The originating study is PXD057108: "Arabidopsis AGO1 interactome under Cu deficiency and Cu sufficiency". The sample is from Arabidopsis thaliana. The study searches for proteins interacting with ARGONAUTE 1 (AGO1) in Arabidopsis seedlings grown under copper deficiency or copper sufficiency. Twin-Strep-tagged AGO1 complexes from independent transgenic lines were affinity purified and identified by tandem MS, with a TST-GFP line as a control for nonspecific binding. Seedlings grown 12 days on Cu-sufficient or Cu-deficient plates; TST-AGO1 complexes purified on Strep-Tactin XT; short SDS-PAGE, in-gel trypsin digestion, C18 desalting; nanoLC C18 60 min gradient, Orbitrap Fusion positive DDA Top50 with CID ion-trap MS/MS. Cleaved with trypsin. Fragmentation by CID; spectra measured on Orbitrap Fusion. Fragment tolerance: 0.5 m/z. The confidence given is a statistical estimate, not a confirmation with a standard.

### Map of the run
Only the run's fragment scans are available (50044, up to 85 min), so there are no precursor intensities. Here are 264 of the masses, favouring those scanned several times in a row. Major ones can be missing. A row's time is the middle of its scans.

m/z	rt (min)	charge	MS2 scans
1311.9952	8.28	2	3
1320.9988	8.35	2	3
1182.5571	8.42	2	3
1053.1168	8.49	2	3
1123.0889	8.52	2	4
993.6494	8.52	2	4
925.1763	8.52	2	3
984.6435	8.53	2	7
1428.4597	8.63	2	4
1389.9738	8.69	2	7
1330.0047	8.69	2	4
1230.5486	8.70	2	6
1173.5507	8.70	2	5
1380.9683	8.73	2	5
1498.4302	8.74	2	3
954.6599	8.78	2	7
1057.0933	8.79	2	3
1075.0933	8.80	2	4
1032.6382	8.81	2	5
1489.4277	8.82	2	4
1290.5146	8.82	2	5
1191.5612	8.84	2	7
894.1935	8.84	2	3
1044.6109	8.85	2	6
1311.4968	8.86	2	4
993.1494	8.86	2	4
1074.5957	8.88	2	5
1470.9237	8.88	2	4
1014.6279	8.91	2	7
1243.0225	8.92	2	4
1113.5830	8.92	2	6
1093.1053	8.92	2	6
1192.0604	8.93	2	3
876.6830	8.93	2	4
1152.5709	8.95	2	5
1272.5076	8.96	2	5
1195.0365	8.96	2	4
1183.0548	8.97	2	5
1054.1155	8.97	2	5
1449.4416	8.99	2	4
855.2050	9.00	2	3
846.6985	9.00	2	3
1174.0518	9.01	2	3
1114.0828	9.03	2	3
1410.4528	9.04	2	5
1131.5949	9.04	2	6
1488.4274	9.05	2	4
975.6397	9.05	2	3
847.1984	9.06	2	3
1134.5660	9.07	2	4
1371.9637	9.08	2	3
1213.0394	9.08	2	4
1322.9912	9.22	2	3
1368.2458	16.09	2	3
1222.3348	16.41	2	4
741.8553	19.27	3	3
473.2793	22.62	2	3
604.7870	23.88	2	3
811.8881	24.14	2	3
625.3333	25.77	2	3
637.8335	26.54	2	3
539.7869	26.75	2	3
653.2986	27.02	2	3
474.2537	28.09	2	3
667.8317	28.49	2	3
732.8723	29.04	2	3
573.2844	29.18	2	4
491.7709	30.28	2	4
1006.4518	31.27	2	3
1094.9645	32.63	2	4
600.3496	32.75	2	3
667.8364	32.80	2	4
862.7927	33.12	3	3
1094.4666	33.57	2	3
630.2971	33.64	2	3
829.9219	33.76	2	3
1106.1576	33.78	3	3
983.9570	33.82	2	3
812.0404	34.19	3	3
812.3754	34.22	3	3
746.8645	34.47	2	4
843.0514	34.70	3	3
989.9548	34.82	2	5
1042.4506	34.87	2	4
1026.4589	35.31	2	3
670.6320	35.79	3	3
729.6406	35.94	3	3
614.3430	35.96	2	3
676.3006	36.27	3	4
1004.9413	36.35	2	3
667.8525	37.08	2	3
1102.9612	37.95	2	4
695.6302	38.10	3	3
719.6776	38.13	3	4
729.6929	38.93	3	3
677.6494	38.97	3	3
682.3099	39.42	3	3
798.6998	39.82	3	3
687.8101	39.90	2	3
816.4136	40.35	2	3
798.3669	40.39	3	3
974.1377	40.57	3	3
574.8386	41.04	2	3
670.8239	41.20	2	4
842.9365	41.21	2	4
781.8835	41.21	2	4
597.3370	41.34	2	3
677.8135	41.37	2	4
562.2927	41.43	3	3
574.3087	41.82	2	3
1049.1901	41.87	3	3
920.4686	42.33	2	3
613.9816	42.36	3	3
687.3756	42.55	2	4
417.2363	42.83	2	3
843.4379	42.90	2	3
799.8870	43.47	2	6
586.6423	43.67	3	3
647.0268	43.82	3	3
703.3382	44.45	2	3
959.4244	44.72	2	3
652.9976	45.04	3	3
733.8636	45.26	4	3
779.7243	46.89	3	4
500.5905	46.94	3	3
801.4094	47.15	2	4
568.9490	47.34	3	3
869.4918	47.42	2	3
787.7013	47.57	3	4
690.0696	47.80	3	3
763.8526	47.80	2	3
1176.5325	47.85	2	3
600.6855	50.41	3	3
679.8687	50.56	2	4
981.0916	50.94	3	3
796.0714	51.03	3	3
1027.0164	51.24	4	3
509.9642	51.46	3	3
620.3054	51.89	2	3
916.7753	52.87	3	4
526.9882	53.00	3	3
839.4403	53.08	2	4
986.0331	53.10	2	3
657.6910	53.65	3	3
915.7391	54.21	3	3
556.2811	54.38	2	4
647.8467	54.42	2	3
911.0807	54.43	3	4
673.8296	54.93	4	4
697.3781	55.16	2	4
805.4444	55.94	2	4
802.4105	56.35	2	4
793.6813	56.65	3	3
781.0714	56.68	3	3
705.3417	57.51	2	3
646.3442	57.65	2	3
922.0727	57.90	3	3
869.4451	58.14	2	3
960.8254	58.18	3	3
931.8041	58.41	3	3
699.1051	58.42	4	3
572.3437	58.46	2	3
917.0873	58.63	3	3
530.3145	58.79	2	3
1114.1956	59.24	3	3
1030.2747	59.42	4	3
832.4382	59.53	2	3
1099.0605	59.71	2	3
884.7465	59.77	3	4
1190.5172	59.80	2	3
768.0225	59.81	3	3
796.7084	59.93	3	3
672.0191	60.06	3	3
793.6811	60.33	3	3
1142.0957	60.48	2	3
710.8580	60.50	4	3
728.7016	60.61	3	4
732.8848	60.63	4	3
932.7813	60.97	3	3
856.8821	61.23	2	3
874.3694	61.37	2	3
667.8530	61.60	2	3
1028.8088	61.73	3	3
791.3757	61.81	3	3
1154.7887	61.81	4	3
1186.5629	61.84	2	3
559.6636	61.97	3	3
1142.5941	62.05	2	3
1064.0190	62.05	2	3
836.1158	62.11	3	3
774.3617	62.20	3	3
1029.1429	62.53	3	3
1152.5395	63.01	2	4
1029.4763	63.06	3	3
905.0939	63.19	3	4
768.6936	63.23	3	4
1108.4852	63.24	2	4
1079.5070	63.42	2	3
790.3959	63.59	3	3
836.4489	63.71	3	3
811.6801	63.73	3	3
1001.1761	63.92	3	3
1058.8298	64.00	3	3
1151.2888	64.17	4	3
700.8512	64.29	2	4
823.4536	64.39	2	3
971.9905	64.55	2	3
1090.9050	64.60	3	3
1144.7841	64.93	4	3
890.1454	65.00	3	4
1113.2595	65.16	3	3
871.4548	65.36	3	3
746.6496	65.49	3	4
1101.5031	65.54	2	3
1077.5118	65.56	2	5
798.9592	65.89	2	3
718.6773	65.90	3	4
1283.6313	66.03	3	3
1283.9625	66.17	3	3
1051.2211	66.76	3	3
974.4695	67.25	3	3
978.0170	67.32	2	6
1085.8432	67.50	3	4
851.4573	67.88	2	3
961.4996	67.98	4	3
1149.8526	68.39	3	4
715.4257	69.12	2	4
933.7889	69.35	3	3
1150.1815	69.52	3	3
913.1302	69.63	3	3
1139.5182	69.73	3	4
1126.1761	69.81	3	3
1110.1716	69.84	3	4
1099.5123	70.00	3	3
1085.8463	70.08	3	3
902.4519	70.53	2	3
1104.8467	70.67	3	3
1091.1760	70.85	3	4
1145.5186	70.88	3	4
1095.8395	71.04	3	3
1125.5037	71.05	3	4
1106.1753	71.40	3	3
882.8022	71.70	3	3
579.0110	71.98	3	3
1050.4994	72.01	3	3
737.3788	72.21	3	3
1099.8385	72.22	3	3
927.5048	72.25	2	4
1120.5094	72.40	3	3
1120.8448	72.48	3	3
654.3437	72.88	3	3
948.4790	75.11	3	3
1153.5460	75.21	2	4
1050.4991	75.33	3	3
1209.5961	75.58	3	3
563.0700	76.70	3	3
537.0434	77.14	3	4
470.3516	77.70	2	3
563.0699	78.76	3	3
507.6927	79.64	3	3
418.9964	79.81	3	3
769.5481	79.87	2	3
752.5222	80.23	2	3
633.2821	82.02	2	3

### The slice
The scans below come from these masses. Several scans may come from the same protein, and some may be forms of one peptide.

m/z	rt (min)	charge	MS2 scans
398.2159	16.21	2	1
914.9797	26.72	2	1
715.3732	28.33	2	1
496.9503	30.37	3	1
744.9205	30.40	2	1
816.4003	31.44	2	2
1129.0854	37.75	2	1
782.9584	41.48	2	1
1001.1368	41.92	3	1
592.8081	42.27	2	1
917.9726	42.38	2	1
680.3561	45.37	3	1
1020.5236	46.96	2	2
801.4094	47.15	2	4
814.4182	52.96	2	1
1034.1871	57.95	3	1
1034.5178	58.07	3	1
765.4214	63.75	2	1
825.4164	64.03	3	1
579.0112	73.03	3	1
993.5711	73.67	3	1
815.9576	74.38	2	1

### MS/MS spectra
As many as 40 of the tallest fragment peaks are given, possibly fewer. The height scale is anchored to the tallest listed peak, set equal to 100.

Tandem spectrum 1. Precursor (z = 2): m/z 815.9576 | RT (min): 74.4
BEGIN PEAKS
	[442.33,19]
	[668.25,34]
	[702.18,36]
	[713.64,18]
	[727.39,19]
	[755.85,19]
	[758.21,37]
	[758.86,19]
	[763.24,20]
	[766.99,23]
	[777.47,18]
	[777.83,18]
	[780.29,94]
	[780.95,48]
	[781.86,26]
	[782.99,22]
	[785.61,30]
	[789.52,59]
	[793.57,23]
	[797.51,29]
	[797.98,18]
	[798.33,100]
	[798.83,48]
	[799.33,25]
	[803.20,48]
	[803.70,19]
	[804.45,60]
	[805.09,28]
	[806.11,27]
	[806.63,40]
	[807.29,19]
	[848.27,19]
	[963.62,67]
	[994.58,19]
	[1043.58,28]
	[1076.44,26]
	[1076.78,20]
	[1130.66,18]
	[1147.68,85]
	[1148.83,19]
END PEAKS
Annotated peaks: 668.25 is b7+, 780.29 is y14++, 806.63 is prec-H2O++, 848.27 is y7+, 963.62 is y8+, 1043.58 is b10+, 1076.44 is y9+, 1147.68 is y10+, 1148.83 is y10+ 13C
Best candidate: AGELIALDFIDNVIK (probable, 90%)
Source protein: Phosphoethanolamine N-methyltransferase 1 (NMT1, Q9FR44)

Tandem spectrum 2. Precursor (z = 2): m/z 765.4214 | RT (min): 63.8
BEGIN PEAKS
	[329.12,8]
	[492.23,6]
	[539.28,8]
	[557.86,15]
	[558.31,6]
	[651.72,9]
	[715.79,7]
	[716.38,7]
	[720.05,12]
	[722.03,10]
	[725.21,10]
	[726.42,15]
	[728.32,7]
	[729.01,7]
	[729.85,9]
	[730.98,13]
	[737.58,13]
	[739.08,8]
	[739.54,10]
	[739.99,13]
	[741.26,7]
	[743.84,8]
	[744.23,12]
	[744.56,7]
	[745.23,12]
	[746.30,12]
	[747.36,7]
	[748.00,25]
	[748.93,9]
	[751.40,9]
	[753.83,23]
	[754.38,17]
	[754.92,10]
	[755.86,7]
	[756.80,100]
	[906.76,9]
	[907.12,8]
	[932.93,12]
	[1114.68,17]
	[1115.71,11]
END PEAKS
Annotated peaks: 329.12 is y3+ or b3+, 492.23 is y4+, 557.86 is y10++, 756.80 is prec-H2O++, 1114.68 is y10+, 1115.71 is y10+ 13C
Best candidate: QSLSPLEVALYGPR (probable, 90%)
Source protein: Tocopherol cyclase, chloroplastic (VTE1, Q94FY7)

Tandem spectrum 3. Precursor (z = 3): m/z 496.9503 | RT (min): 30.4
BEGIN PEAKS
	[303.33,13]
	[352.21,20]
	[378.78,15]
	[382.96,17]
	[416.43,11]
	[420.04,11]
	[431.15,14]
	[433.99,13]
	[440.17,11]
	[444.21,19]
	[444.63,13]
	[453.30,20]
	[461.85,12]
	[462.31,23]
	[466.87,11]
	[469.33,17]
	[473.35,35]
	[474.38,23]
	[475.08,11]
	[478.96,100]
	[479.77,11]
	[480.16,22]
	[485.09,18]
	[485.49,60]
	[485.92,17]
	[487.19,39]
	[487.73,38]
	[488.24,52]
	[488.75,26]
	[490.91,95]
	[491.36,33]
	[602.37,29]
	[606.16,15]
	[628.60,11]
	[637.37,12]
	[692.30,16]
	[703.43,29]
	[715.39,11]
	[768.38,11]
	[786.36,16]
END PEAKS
Annotated peaks: 303.33 is y2+, 416.43 is y3+, 444.21 is b9++, 473.35 is y4+, 490.91 is prec-H2O+++, 602.37 is y5+, 703.43 is y6+, 715.39 is b7+, 786.36 is b8+
Best candidate: VRAVAMSATEGLKR (secure, 99%)
Source protein: ATP synthase subunit beta, chloroplastic (atpB, P19366)

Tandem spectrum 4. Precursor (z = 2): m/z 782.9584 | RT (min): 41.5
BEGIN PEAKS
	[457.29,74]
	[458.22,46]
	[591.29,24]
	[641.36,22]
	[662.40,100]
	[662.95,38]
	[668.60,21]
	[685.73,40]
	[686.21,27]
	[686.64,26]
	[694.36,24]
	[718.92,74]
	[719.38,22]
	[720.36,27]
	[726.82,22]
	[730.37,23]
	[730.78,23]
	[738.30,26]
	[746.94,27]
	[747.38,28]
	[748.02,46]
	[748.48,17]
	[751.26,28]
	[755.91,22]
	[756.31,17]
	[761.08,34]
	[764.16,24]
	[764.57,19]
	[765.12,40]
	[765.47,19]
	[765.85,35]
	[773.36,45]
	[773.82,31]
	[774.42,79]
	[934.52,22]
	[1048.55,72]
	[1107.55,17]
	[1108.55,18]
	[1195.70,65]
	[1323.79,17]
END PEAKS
Annotated peaks: 591.29 is y5+, 662.40 is y11++, 718.92 is y12++, 720.36 is y6+, 773.82 is prec-H2O++, 934.52 is y8+, 1048.55 is y9+, 1195.70 is y10+, 1323.79 is y11+
Best candidate: KIKFNTLETTLTR (secure, 99%)
Source protein: 12S seed storage protein CRC (CRC, Q96318)

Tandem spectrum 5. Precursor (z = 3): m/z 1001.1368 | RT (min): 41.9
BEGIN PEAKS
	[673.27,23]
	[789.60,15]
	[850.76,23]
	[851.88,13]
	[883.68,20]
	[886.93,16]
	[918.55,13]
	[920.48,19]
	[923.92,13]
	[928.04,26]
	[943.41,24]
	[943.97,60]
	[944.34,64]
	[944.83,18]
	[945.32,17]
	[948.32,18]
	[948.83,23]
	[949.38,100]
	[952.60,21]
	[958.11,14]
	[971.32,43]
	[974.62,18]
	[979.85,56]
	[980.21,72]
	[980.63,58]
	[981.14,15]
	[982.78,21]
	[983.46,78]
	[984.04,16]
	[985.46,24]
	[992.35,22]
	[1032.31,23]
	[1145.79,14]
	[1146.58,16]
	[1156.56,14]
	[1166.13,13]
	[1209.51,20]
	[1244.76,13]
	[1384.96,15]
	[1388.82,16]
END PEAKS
Annotated peaks: 673.27 is b6+, 789.60 is y7+, 850.76 is b14++, 918.55 is y8+, 949.38 is b8+, 952.60 is b25+++ or y17-H2O++, 985.46 is b17++, 1032.31 is y9+, 1145.79 is y10+, 1209.51 is b10+, 1244.76 is y11+, 1384.96 is b24++, 1388.82 is y13+
Best candidate: TREGNDLYMEM(ox)KESGVINEQNLAESK (uncertain, 40%); else TREGNDLYMEM(ox)KESGVINEQNIAESK (uncertain, 40%); else TREGNDLYM(ox)EMKESGVINEQNLAESK (outside chance, 5%)
Source protein: ATP synthase subunit beta, chloroplastic (atpB, P19366)

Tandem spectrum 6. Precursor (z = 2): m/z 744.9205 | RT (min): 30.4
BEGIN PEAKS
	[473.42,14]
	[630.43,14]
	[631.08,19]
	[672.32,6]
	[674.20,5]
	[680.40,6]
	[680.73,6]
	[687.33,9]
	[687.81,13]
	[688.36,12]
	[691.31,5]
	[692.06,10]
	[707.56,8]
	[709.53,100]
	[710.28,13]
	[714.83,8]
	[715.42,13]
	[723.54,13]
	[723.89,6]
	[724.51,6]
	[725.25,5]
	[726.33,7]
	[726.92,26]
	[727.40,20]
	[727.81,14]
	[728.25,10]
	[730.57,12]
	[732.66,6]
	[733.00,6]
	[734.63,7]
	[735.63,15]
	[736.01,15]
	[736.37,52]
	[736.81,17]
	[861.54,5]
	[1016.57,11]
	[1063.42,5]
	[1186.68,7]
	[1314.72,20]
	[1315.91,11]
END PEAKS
Annotated peaks: 473.42 is y4+, 715.42 is b7+, 736.37 is prec-H2O++, 736.81 is prec-NH3++, 861.54 is y8+, 1016.57 is b10+, 1063.42 is y10+, 1186.68 is b12+, 1314.72 is b13+, 1315.91 is b13+ 13C
Best candidate: VRAVAMSATEGLKR (probable, 90%)
Source protein: ATP synthase subunit beta, chloroplastic (atpB, P19366)

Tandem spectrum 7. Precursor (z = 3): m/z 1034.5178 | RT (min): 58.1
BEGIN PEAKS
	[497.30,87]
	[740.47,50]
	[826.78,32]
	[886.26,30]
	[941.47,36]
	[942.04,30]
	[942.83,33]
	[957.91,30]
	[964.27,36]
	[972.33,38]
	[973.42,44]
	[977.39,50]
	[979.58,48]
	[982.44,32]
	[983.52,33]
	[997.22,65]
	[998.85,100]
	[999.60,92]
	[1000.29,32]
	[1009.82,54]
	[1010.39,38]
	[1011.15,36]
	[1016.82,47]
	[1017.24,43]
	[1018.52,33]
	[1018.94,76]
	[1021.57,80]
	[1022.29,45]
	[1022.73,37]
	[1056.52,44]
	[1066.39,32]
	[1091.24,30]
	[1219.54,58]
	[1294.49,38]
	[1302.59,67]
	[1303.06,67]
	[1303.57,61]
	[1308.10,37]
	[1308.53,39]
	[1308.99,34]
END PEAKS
Annotated peaks: 497.30 is y5+, 740.47 is y7+, 941.47 is b18++, 973.42 is y18++, 1056.52 is y10+, 1219.54 is y11+, 1302.59 is b24++, 1308.53 is y24++
Best candidate: ESGVINEQNLAESKVALVYGQMNEPPGAR with an M+1 precursor (probable, 90%)
Source protein: ATP synthase subunit beta, chloroplastic (atpB, P19366)

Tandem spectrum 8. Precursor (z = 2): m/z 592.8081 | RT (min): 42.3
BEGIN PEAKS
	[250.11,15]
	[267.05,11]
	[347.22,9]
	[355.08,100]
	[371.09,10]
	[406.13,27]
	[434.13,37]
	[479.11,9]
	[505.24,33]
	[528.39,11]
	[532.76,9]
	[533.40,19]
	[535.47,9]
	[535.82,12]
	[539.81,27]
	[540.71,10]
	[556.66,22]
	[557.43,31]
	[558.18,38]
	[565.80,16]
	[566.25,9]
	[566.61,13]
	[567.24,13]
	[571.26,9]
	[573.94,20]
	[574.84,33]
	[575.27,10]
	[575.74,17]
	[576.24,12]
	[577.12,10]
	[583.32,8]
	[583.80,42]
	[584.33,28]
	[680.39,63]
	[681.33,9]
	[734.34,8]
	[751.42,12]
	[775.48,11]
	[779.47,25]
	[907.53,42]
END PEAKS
Annotated peaks: 250.11 is a2+, 347.22 is y3+, 406.13 is b3+, 434.13 is y4+, 505.24 is b4+, 533.40 is y5+, 535.82 is y9++, 583.80 is prec-H2O++, 680.39 is y6+, 681.33 is y6+ 13C, 734.34 is b6-NH3+, 751.42 is b6+, 779.47 is y7+, 907.53 is y8+
Best candidate: NYQVFVSTAR (secure, 99%)
Source protein: Ubiquitin-conjugating enzyme E2 27 (UBC27, Q9FI61)

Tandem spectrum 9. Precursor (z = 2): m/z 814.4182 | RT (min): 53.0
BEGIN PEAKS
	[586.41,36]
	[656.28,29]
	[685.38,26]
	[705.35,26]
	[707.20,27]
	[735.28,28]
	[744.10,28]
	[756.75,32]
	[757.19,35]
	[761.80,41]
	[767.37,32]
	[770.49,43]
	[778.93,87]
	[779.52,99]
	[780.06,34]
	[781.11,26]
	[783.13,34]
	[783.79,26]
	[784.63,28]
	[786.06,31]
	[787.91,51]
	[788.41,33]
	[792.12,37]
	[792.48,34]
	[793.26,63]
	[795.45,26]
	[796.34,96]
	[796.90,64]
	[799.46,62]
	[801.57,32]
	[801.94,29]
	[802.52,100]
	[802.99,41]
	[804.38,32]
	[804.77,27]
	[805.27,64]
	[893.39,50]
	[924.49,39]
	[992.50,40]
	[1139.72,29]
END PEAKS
Annotated peaks: 705.35 is y7+, 707.20 is a7+, 735.28 is b7+, 805.27 is prec-H2O++, 893.39 is y9+, 992.50 is y10+, 1139.72 is y11+
Best candidate: VFGQGFVSTGGLETTK (uncertain, 60%)
Source protein: Phosphoethanolamine N-methyltransferase 1 (NMT1, Q9FR44), if the peptide is right

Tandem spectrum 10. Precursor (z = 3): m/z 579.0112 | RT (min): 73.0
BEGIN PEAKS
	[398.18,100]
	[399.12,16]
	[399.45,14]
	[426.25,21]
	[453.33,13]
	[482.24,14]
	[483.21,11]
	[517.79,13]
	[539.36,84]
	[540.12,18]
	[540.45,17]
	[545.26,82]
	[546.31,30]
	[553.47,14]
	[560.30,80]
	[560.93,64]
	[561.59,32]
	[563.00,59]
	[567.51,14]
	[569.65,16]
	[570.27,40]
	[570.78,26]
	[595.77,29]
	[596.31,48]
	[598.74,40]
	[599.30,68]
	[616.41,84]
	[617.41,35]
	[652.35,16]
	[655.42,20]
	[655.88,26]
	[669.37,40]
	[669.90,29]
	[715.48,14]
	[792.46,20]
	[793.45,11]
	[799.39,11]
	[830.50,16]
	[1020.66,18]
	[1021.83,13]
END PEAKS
Annotated peaks: 398.18 is y4+, 399.12 is y4+ 13C, 426.25 is b4+, 453.33 is b9++, 539.36 is b5+, 545.26 is y5+, 546.31 is y5+ 13C, 560.30 is b11++, 570.27 is y11++, 595.77 is b12++, 596.31 is b6+, 598.74 is y12++, 616.41 is y6+, 617.41 is y6+ 13C, 655.88 is y13++, 669.37 is b13++, 715.48 is y7+, 792.46 is b8+, 793.45 is b8+ 13C, 830.50 is y8+, 1020.66 is b10+, 1021.83 is b10+ 13C
Best candidate: IAQIIGPVLDVAFPPGK (secure, 99%)
Source protein: ATP synthase subunit beta, chloroplastic (atpB, P19366)

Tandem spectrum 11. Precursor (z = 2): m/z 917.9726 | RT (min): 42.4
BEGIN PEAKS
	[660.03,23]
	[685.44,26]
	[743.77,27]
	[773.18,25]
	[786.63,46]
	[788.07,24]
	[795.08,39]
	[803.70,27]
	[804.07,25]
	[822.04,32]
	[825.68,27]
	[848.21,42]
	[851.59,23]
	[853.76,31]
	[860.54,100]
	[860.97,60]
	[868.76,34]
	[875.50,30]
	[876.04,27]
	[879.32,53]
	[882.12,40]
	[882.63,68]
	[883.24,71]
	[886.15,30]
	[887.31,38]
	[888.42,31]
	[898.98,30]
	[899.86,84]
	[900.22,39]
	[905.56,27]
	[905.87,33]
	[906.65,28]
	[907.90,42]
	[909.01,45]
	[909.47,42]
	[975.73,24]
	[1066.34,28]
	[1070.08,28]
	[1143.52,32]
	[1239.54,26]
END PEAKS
Annotated peaks: 882.63 is y9+, 909.01 is prec-H2O++, 1143.52 is y11+, 1239.54 is y12-H2O+
Best candidate: YGVEENNFGTAPLKAPK (uncertain, 60%)
Source protein: Protein transport protein SEC31 homolog B (SEC31B, Q8L611), if the peptide is right

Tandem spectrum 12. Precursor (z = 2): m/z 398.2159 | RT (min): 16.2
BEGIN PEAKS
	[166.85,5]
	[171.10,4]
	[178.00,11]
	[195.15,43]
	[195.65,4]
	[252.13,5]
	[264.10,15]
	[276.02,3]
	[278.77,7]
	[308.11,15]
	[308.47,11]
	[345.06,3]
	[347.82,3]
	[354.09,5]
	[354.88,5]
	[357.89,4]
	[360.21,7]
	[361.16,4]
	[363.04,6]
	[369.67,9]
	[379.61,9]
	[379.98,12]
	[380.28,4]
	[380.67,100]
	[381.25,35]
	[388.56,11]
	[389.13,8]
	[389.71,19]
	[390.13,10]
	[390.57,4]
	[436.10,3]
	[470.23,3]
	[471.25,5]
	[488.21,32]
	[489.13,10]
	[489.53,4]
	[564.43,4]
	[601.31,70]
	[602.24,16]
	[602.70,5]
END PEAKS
Annotated peaks: 195.15 is b2+, 308.11 is b3+, 360.21 is y3+, 369.67 is y6++, 470.23 is y4-H2O+, 471.25 is y4-NH3+, 488.21 is y4+, 489.13 is y4+ 13C, 601.31 is y5+, 602.24 is y5+ 13C
Best candidate: GHLQQGR (secure, 99%)
Source protein: 26S proteasome non-ATPase regulatory subunit 1 homolog A (RPN2A, O48844) (or a close relative)

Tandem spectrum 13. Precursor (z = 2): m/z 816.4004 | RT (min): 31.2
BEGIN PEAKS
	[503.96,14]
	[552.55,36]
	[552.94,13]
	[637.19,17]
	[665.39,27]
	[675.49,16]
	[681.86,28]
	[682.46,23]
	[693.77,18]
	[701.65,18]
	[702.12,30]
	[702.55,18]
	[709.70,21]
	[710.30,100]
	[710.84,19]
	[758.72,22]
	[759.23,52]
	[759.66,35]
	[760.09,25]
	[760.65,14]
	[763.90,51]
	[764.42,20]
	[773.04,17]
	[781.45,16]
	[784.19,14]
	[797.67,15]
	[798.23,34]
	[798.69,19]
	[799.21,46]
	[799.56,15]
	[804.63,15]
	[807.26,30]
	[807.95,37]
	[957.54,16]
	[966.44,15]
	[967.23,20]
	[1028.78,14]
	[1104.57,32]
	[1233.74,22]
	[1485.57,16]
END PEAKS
Annotated peaks: 552.94 is y9++, 665.39 is b6+, 675.49 is y6+, 681.86 is y11++, 710.30 is y12++, 759.66 is y13++, 804.63 is y7+, 807.26 is prec-H2O++, 957.54 is b8+, 1104.57 is y9+, 1233.74 is y10+, 1485.57 is b13+
Best candidate: IVGEEHYETAQQ(deam)VK (uncertain, 55%); else IVGEEHYETAQ(deam)QVK (uncertain, 40%)
Localization is not certain.
Source protein: ATP synthase subunit beta, chloroplastic (atpB, P19366)

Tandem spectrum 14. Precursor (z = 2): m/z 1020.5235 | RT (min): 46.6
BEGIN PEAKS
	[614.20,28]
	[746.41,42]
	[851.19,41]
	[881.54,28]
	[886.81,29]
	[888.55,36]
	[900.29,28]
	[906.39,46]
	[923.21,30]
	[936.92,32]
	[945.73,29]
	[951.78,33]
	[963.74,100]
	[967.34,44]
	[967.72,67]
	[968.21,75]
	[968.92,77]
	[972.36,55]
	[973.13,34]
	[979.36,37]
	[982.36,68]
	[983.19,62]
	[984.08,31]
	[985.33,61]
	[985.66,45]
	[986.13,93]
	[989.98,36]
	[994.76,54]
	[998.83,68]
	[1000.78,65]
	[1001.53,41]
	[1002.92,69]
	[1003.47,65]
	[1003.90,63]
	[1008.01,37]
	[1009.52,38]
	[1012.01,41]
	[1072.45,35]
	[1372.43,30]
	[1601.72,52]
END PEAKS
Annotated peaks: 614.20 is y5-NH3+, 746.41 is y6+, 900.29 is y16++, 1072.45 is y9+
Best candidate: IQVVNDNGQNVLDQQ(deam)VQK (outside chance, 15%); else IQVVNDNGQNVLDQQVQ(deam)K (outside chance, 10%); else IQVVNDNGQNVLDQ(deam)QVQK (outside chance, 10%)
Localization is not certain.
Source protein: 12S seed storage protein CRC (CRC, Q96318), if the peptide is right

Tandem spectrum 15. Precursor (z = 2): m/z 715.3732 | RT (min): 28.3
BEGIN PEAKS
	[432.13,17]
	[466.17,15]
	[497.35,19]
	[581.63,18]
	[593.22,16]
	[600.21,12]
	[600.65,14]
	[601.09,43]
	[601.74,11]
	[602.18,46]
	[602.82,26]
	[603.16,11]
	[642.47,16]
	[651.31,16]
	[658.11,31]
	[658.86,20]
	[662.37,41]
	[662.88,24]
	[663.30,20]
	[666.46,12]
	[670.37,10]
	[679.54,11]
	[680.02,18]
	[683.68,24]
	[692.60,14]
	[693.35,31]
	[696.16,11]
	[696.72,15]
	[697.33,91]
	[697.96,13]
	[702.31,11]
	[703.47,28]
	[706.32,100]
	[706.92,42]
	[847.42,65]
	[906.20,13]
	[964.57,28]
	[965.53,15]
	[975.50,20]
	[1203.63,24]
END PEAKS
Annotated peaks: 466.17 is y4+, 602.18 is y10++, 642.47 is b11++, 658.86 is y11++, 693.35 is y6-NH3+, 703.47 is b6-NH3+, 706.32 is prec-H2O++, 847.42 is y7+, 964.57 is b8+, 965.53 is b8+ 13C, 975.50 is y8+, 1203.63 is y10+
Best candidate: IILDKHEDTMSK (secure, 99%)
Source protein: 26S proteasome non-ATPase regulatory subunit 1 homolog A (RPN2A, O48844) (or a close relative)

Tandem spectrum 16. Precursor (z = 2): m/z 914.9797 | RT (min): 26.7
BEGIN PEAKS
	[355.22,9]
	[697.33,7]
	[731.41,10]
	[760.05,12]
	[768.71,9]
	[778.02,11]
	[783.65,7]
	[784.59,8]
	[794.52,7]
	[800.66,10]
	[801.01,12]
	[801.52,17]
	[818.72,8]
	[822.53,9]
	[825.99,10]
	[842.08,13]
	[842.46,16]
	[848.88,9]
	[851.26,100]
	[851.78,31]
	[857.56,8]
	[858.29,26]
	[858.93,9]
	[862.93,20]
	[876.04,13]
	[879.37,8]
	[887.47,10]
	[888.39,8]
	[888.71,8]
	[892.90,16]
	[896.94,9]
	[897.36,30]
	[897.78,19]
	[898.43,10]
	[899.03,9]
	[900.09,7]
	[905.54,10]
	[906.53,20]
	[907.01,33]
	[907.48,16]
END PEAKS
Annotated peaks: 355.22 is b3-NH3+, 731.41 is y6+
Best candidate: RTNPTTSNPEVSIREK (uncertain, 60%)
Source protein: ATP synthase subunit beta, chloroplastic (atpB, P19366), if the peptide is right

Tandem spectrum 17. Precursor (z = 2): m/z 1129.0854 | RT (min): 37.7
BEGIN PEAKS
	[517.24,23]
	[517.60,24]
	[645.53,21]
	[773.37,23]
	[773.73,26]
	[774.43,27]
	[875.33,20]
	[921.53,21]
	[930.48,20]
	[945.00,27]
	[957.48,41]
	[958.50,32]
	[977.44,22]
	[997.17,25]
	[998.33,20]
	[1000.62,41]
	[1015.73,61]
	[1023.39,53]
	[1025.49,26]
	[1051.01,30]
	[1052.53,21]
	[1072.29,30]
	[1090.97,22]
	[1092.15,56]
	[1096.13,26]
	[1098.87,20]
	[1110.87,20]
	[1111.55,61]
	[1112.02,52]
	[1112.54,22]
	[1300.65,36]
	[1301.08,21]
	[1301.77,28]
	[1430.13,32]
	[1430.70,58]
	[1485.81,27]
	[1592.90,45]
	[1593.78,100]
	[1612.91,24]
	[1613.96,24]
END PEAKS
Annotated peaks: 517.60 is y4+, 645.53 is y5+, 773.73 is y6+, 957.48 is b8+, 958.50 is b8+ 13C, 1000.62 is y8+, 1023.39 is y17++, 1111.55 is b10-H2O+, 1300.65 is y11+, 1430.13 is y12+, 1592.90 is y13+, 1612.91 is b14+, 1613.96 is b14+ 13C
Best candidate: IVGEEHYETAQQVKQTLQR (secure, 99%)
Source protein: ATP synthase subunit beta, chloroplastic (atpB, P19366)

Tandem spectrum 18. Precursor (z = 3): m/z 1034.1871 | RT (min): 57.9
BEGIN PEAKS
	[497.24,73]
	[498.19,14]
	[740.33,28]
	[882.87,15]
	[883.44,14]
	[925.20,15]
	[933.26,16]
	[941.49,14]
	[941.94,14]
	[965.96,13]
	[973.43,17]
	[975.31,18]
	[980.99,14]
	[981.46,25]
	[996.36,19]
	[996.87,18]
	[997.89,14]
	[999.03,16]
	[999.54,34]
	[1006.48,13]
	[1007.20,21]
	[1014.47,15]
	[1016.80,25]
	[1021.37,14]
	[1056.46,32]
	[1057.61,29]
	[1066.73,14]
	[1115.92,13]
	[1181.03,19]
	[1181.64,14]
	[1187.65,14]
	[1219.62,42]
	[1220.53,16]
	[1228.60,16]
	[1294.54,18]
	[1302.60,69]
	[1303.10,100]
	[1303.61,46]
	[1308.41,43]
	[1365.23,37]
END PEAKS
Annotated peaks: 497.24 is y5+, 498.19 is y5+ 13C, 740.33 is y7+, 941.49 is b18++, 973.43 is y18++, 981.46 is y9-H2O+, 999.54 is y9+, 1056.46 is y10+, 1115.92 is b21++, 1181.03 is b22++, 1219.62 is y11+, 1220.53 is y11+ 13C, 1303.10 is b24++, 1308.41 is y24++
Best candidate: ESGVINEQNLAESKVALVYGQMNEPPGAR (uncertain, 45%); else ESGVINEQNIAESKVALVYGQMNEPPGAR (uncertain, 45%)
Mass alone cannot separate the I and L versions.
Source protein: ATP synthase subunit beta, chloroplastic (atpB, P19366)

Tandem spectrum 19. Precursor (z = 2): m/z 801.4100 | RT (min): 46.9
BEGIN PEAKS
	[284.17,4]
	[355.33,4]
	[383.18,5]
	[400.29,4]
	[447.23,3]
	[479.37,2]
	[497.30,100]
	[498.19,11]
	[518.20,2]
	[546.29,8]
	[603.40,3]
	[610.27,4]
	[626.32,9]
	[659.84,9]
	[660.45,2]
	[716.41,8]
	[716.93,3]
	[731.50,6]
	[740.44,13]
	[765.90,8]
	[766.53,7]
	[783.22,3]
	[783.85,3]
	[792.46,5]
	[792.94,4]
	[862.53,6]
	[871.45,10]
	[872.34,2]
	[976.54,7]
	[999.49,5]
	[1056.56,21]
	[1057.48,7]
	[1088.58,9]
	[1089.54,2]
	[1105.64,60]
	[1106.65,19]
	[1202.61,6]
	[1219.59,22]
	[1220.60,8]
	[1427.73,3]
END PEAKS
Annotated peaks: 284.17 is b3+, 355.33 is a4+, 400.29 is y4+, 479.37 is y5-H2O+, 497.30 is y5+, 498.19 is y5+ 13C, 546.29 is b5+, 603.40 is b6+, 610.27 is y11++, 626.32 is y6+, 659.84 is y12++, 716.41 is y13++, 731.50 is b7+, 740.44 is y7+, 792.46 is prec-H2O++, 862.53 is b8+, 871.45 is y8+, 872.34 is y8+ 13C, 976.54 is b9+, 999.49 is y9+, 1056.56 is y10+, 1057.48 is y10+ 13C, 1088.58 is b10-NH3+, 1089.54 is b10-NH3+ 13C, 1105.64 is b10+, 1106.65 is b10+ 13C, 1219.59 is y11+, 1220.60 is y11+ 13C, 1427.73 is b14+
Best candidate: VALVYGQMNEPPGAR (secure, 99%)
Source protein: ATP synthase subunit beta, chloroplastic (atpB, P19366)

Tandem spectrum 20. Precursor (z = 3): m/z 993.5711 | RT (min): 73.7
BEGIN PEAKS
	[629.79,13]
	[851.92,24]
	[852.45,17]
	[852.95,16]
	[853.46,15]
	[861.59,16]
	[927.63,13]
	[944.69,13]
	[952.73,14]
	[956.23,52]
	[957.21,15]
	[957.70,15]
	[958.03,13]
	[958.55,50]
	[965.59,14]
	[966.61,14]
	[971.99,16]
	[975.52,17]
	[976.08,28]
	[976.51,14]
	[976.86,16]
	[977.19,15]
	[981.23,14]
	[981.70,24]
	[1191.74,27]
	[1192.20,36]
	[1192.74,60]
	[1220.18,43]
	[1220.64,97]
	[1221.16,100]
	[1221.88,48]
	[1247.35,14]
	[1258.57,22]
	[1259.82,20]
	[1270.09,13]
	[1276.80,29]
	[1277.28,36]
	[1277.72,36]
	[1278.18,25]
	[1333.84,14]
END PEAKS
Annotated peaks: 1191.74 is y22++, 1220.64 is y23++, 1276.80 is y24++
Best candidate: IAQIIGPVLDVAFPPGKMPNIYNALVVK with an M+1 precursor (outside chance, 25%); else IAQIIGPVLDVAFPPGKMPN(deam)IYNALVVK (outside chance, 5%); else IAQIIGPVLDVAFPPGKMPNIYN(deam)ALVVK (outside chance, 5%)
Source protein: ATP synthase subunit beta, chloroplastic (atpB, P19366), if the peptide is right

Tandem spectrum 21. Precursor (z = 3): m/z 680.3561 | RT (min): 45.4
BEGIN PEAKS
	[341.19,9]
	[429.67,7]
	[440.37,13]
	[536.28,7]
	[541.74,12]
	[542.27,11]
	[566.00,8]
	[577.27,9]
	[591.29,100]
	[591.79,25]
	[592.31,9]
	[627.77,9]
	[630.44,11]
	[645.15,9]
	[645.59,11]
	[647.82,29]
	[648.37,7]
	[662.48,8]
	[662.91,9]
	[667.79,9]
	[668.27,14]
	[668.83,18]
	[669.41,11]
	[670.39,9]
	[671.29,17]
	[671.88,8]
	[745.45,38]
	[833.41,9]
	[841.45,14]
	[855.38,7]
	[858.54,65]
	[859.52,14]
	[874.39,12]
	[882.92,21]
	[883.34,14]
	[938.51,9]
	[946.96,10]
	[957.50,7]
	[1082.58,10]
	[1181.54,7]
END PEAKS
Annotated peaks: 341.19 is b3+, 429.67 is y7++, 440.37 is b4+, 541.74 is b10++, 591.29 is b11++, 630.44 is y5+, 647.82 is b12++, 745.45 is y6+, 833.41 is b15++, 858.54 is y7+, 859.52 is y7+ 13C, 882.92 is b16++, 946.96 is b17++, 957.50 is y8+, 1082.58 is b10+, 1181.54 is b11+
Best candidate: IQVVNDNGQNVLDQQVQK (probable, 90%)
Source protein: 12S seed storage protein CRC (CRC, Q96318)

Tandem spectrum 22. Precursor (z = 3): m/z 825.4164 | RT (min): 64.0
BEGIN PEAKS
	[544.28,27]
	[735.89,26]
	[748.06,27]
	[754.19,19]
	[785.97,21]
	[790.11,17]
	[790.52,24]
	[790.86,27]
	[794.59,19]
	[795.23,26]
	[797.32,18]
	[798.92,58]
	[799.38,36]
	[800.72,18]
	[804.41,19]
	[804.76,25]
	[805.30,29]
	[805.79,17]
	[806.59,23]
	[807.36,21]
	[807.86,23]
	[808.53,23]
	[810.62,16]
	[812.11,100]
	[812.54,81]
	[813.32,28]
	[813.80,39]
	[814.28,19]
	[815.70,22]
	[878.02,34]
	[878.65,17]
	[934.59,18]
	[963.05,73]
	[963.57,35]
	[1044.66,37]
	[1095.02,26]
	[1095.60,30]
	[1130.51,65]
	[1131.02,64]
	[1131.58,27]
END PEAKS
Annotated peaks: 544.28 is y4+, 735.89 is y12++, 754.19 is y20+++, 878.02 is y15++, 934.59 is y16++, 963.05 is y17++, 1044.66 is y18++, 1095.02 is y19++, 1130.51 is y20++
Best candidate: TLATYGINAVC(cam)THLGC(cam)VVPWNK (probable, 90%)
Source protein: Cytochrome b6-f complex iron-sulfur subunit, chloroplastic (petC, Q9ZR03)

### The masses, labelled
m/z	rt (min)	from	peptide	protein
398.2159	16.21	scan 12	GHLQQGR	RPN2A (or a close relative)
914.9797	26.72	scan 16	RTNPTTSNPEVSIREK (uncertain)	atpB, if the peptide is right
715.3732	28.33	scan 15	IILDKHEDTMSK	RPN2A (or a close relative)
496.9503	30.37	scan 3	VRAVAMSATEGLKR	atpB
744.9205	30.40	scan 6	VRAVAMSATEGLKR	atpB
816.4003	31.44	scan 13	IVGEEHYETAQQ(deam)VK (site uncertain)	atpB
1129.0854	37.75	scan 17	IVGEEHYETAQQVKQTLQR	atpB
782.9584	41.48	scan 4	KIKFNTLETTLTR	CRC
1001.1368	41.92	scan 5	TREGNDLYMEM(ox)KESGVINEQNLAESK (site uncertain)	atpB
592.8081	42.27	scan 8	NYQVFVSTAR	UBC27
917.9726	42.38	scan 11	YGVEENNFGTAPLKAPK (uncertain)	SEC31B, if the peptide is right
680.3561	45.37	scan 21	IQVVNDNGQNVLDQQVQK	CRC
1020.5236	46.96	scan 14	IQVVNDNGQNVLDQQ(deam)VQK (only a guess)	CRC, if the peptide is right
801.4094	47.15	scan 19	VALVYGQMNEPPGAR	atpB
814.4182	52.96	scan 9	VFGQGFVSTGGLETTK (uncertain)	NMT1, if the peptide is right
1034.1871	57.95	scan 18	ESGVINEQNLAESKVALVYGQMNEPPGAR (I or L uncertain)	atpB
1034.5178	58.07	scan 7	ESGVINEQNLAESKVALVYGQMNEPPGAR with an M+1 precursor	atpB
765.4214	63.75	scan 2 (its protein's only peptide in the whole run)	QSLSPLEVALYGPR	VTE1 (rests on one peptide)
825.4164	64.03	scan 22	TLATYGINAVC(cam)THLGC(cam)VVPWNK	petC
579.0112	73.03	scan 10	IAQIIGPVLDVAFPPGK	atpB
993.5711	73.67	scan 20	IAQIIGPVLDVAFPPGKMPNIYNALVVK with an M+1 precursor (only a guess)	atpB, if the peptide is right
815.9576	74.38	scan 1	AGELIALDFIDNVIK	NMT1

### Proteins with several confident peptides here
- Scans 3, 5, 6, 7, 10, 13, 17, 18 and 19: 7 peptides of ATP synthase subunit beta, chloroplastic (atpB, P19366). These scans cover residues 23-39, 74-87, 206-246 and 379-397 of its 498 residues. Scans 16 and 20 may belong here too.
- Scans 4 and 21: 2 peptides of 12S seed storage protein CRC (CRC, Q96318). These scans cover residues 414-431 and 496-508 of its 524 residues. Scan 14 may belong here too.
- Scans 12 and 15: 2 peptides of 26S proteasome non-ATPase regulatory subunit 1 homolog A (RPN2A, O48844). These scans cover residues 423-429 and 726-737 of its 1004 residues. Each could also come from a close relative.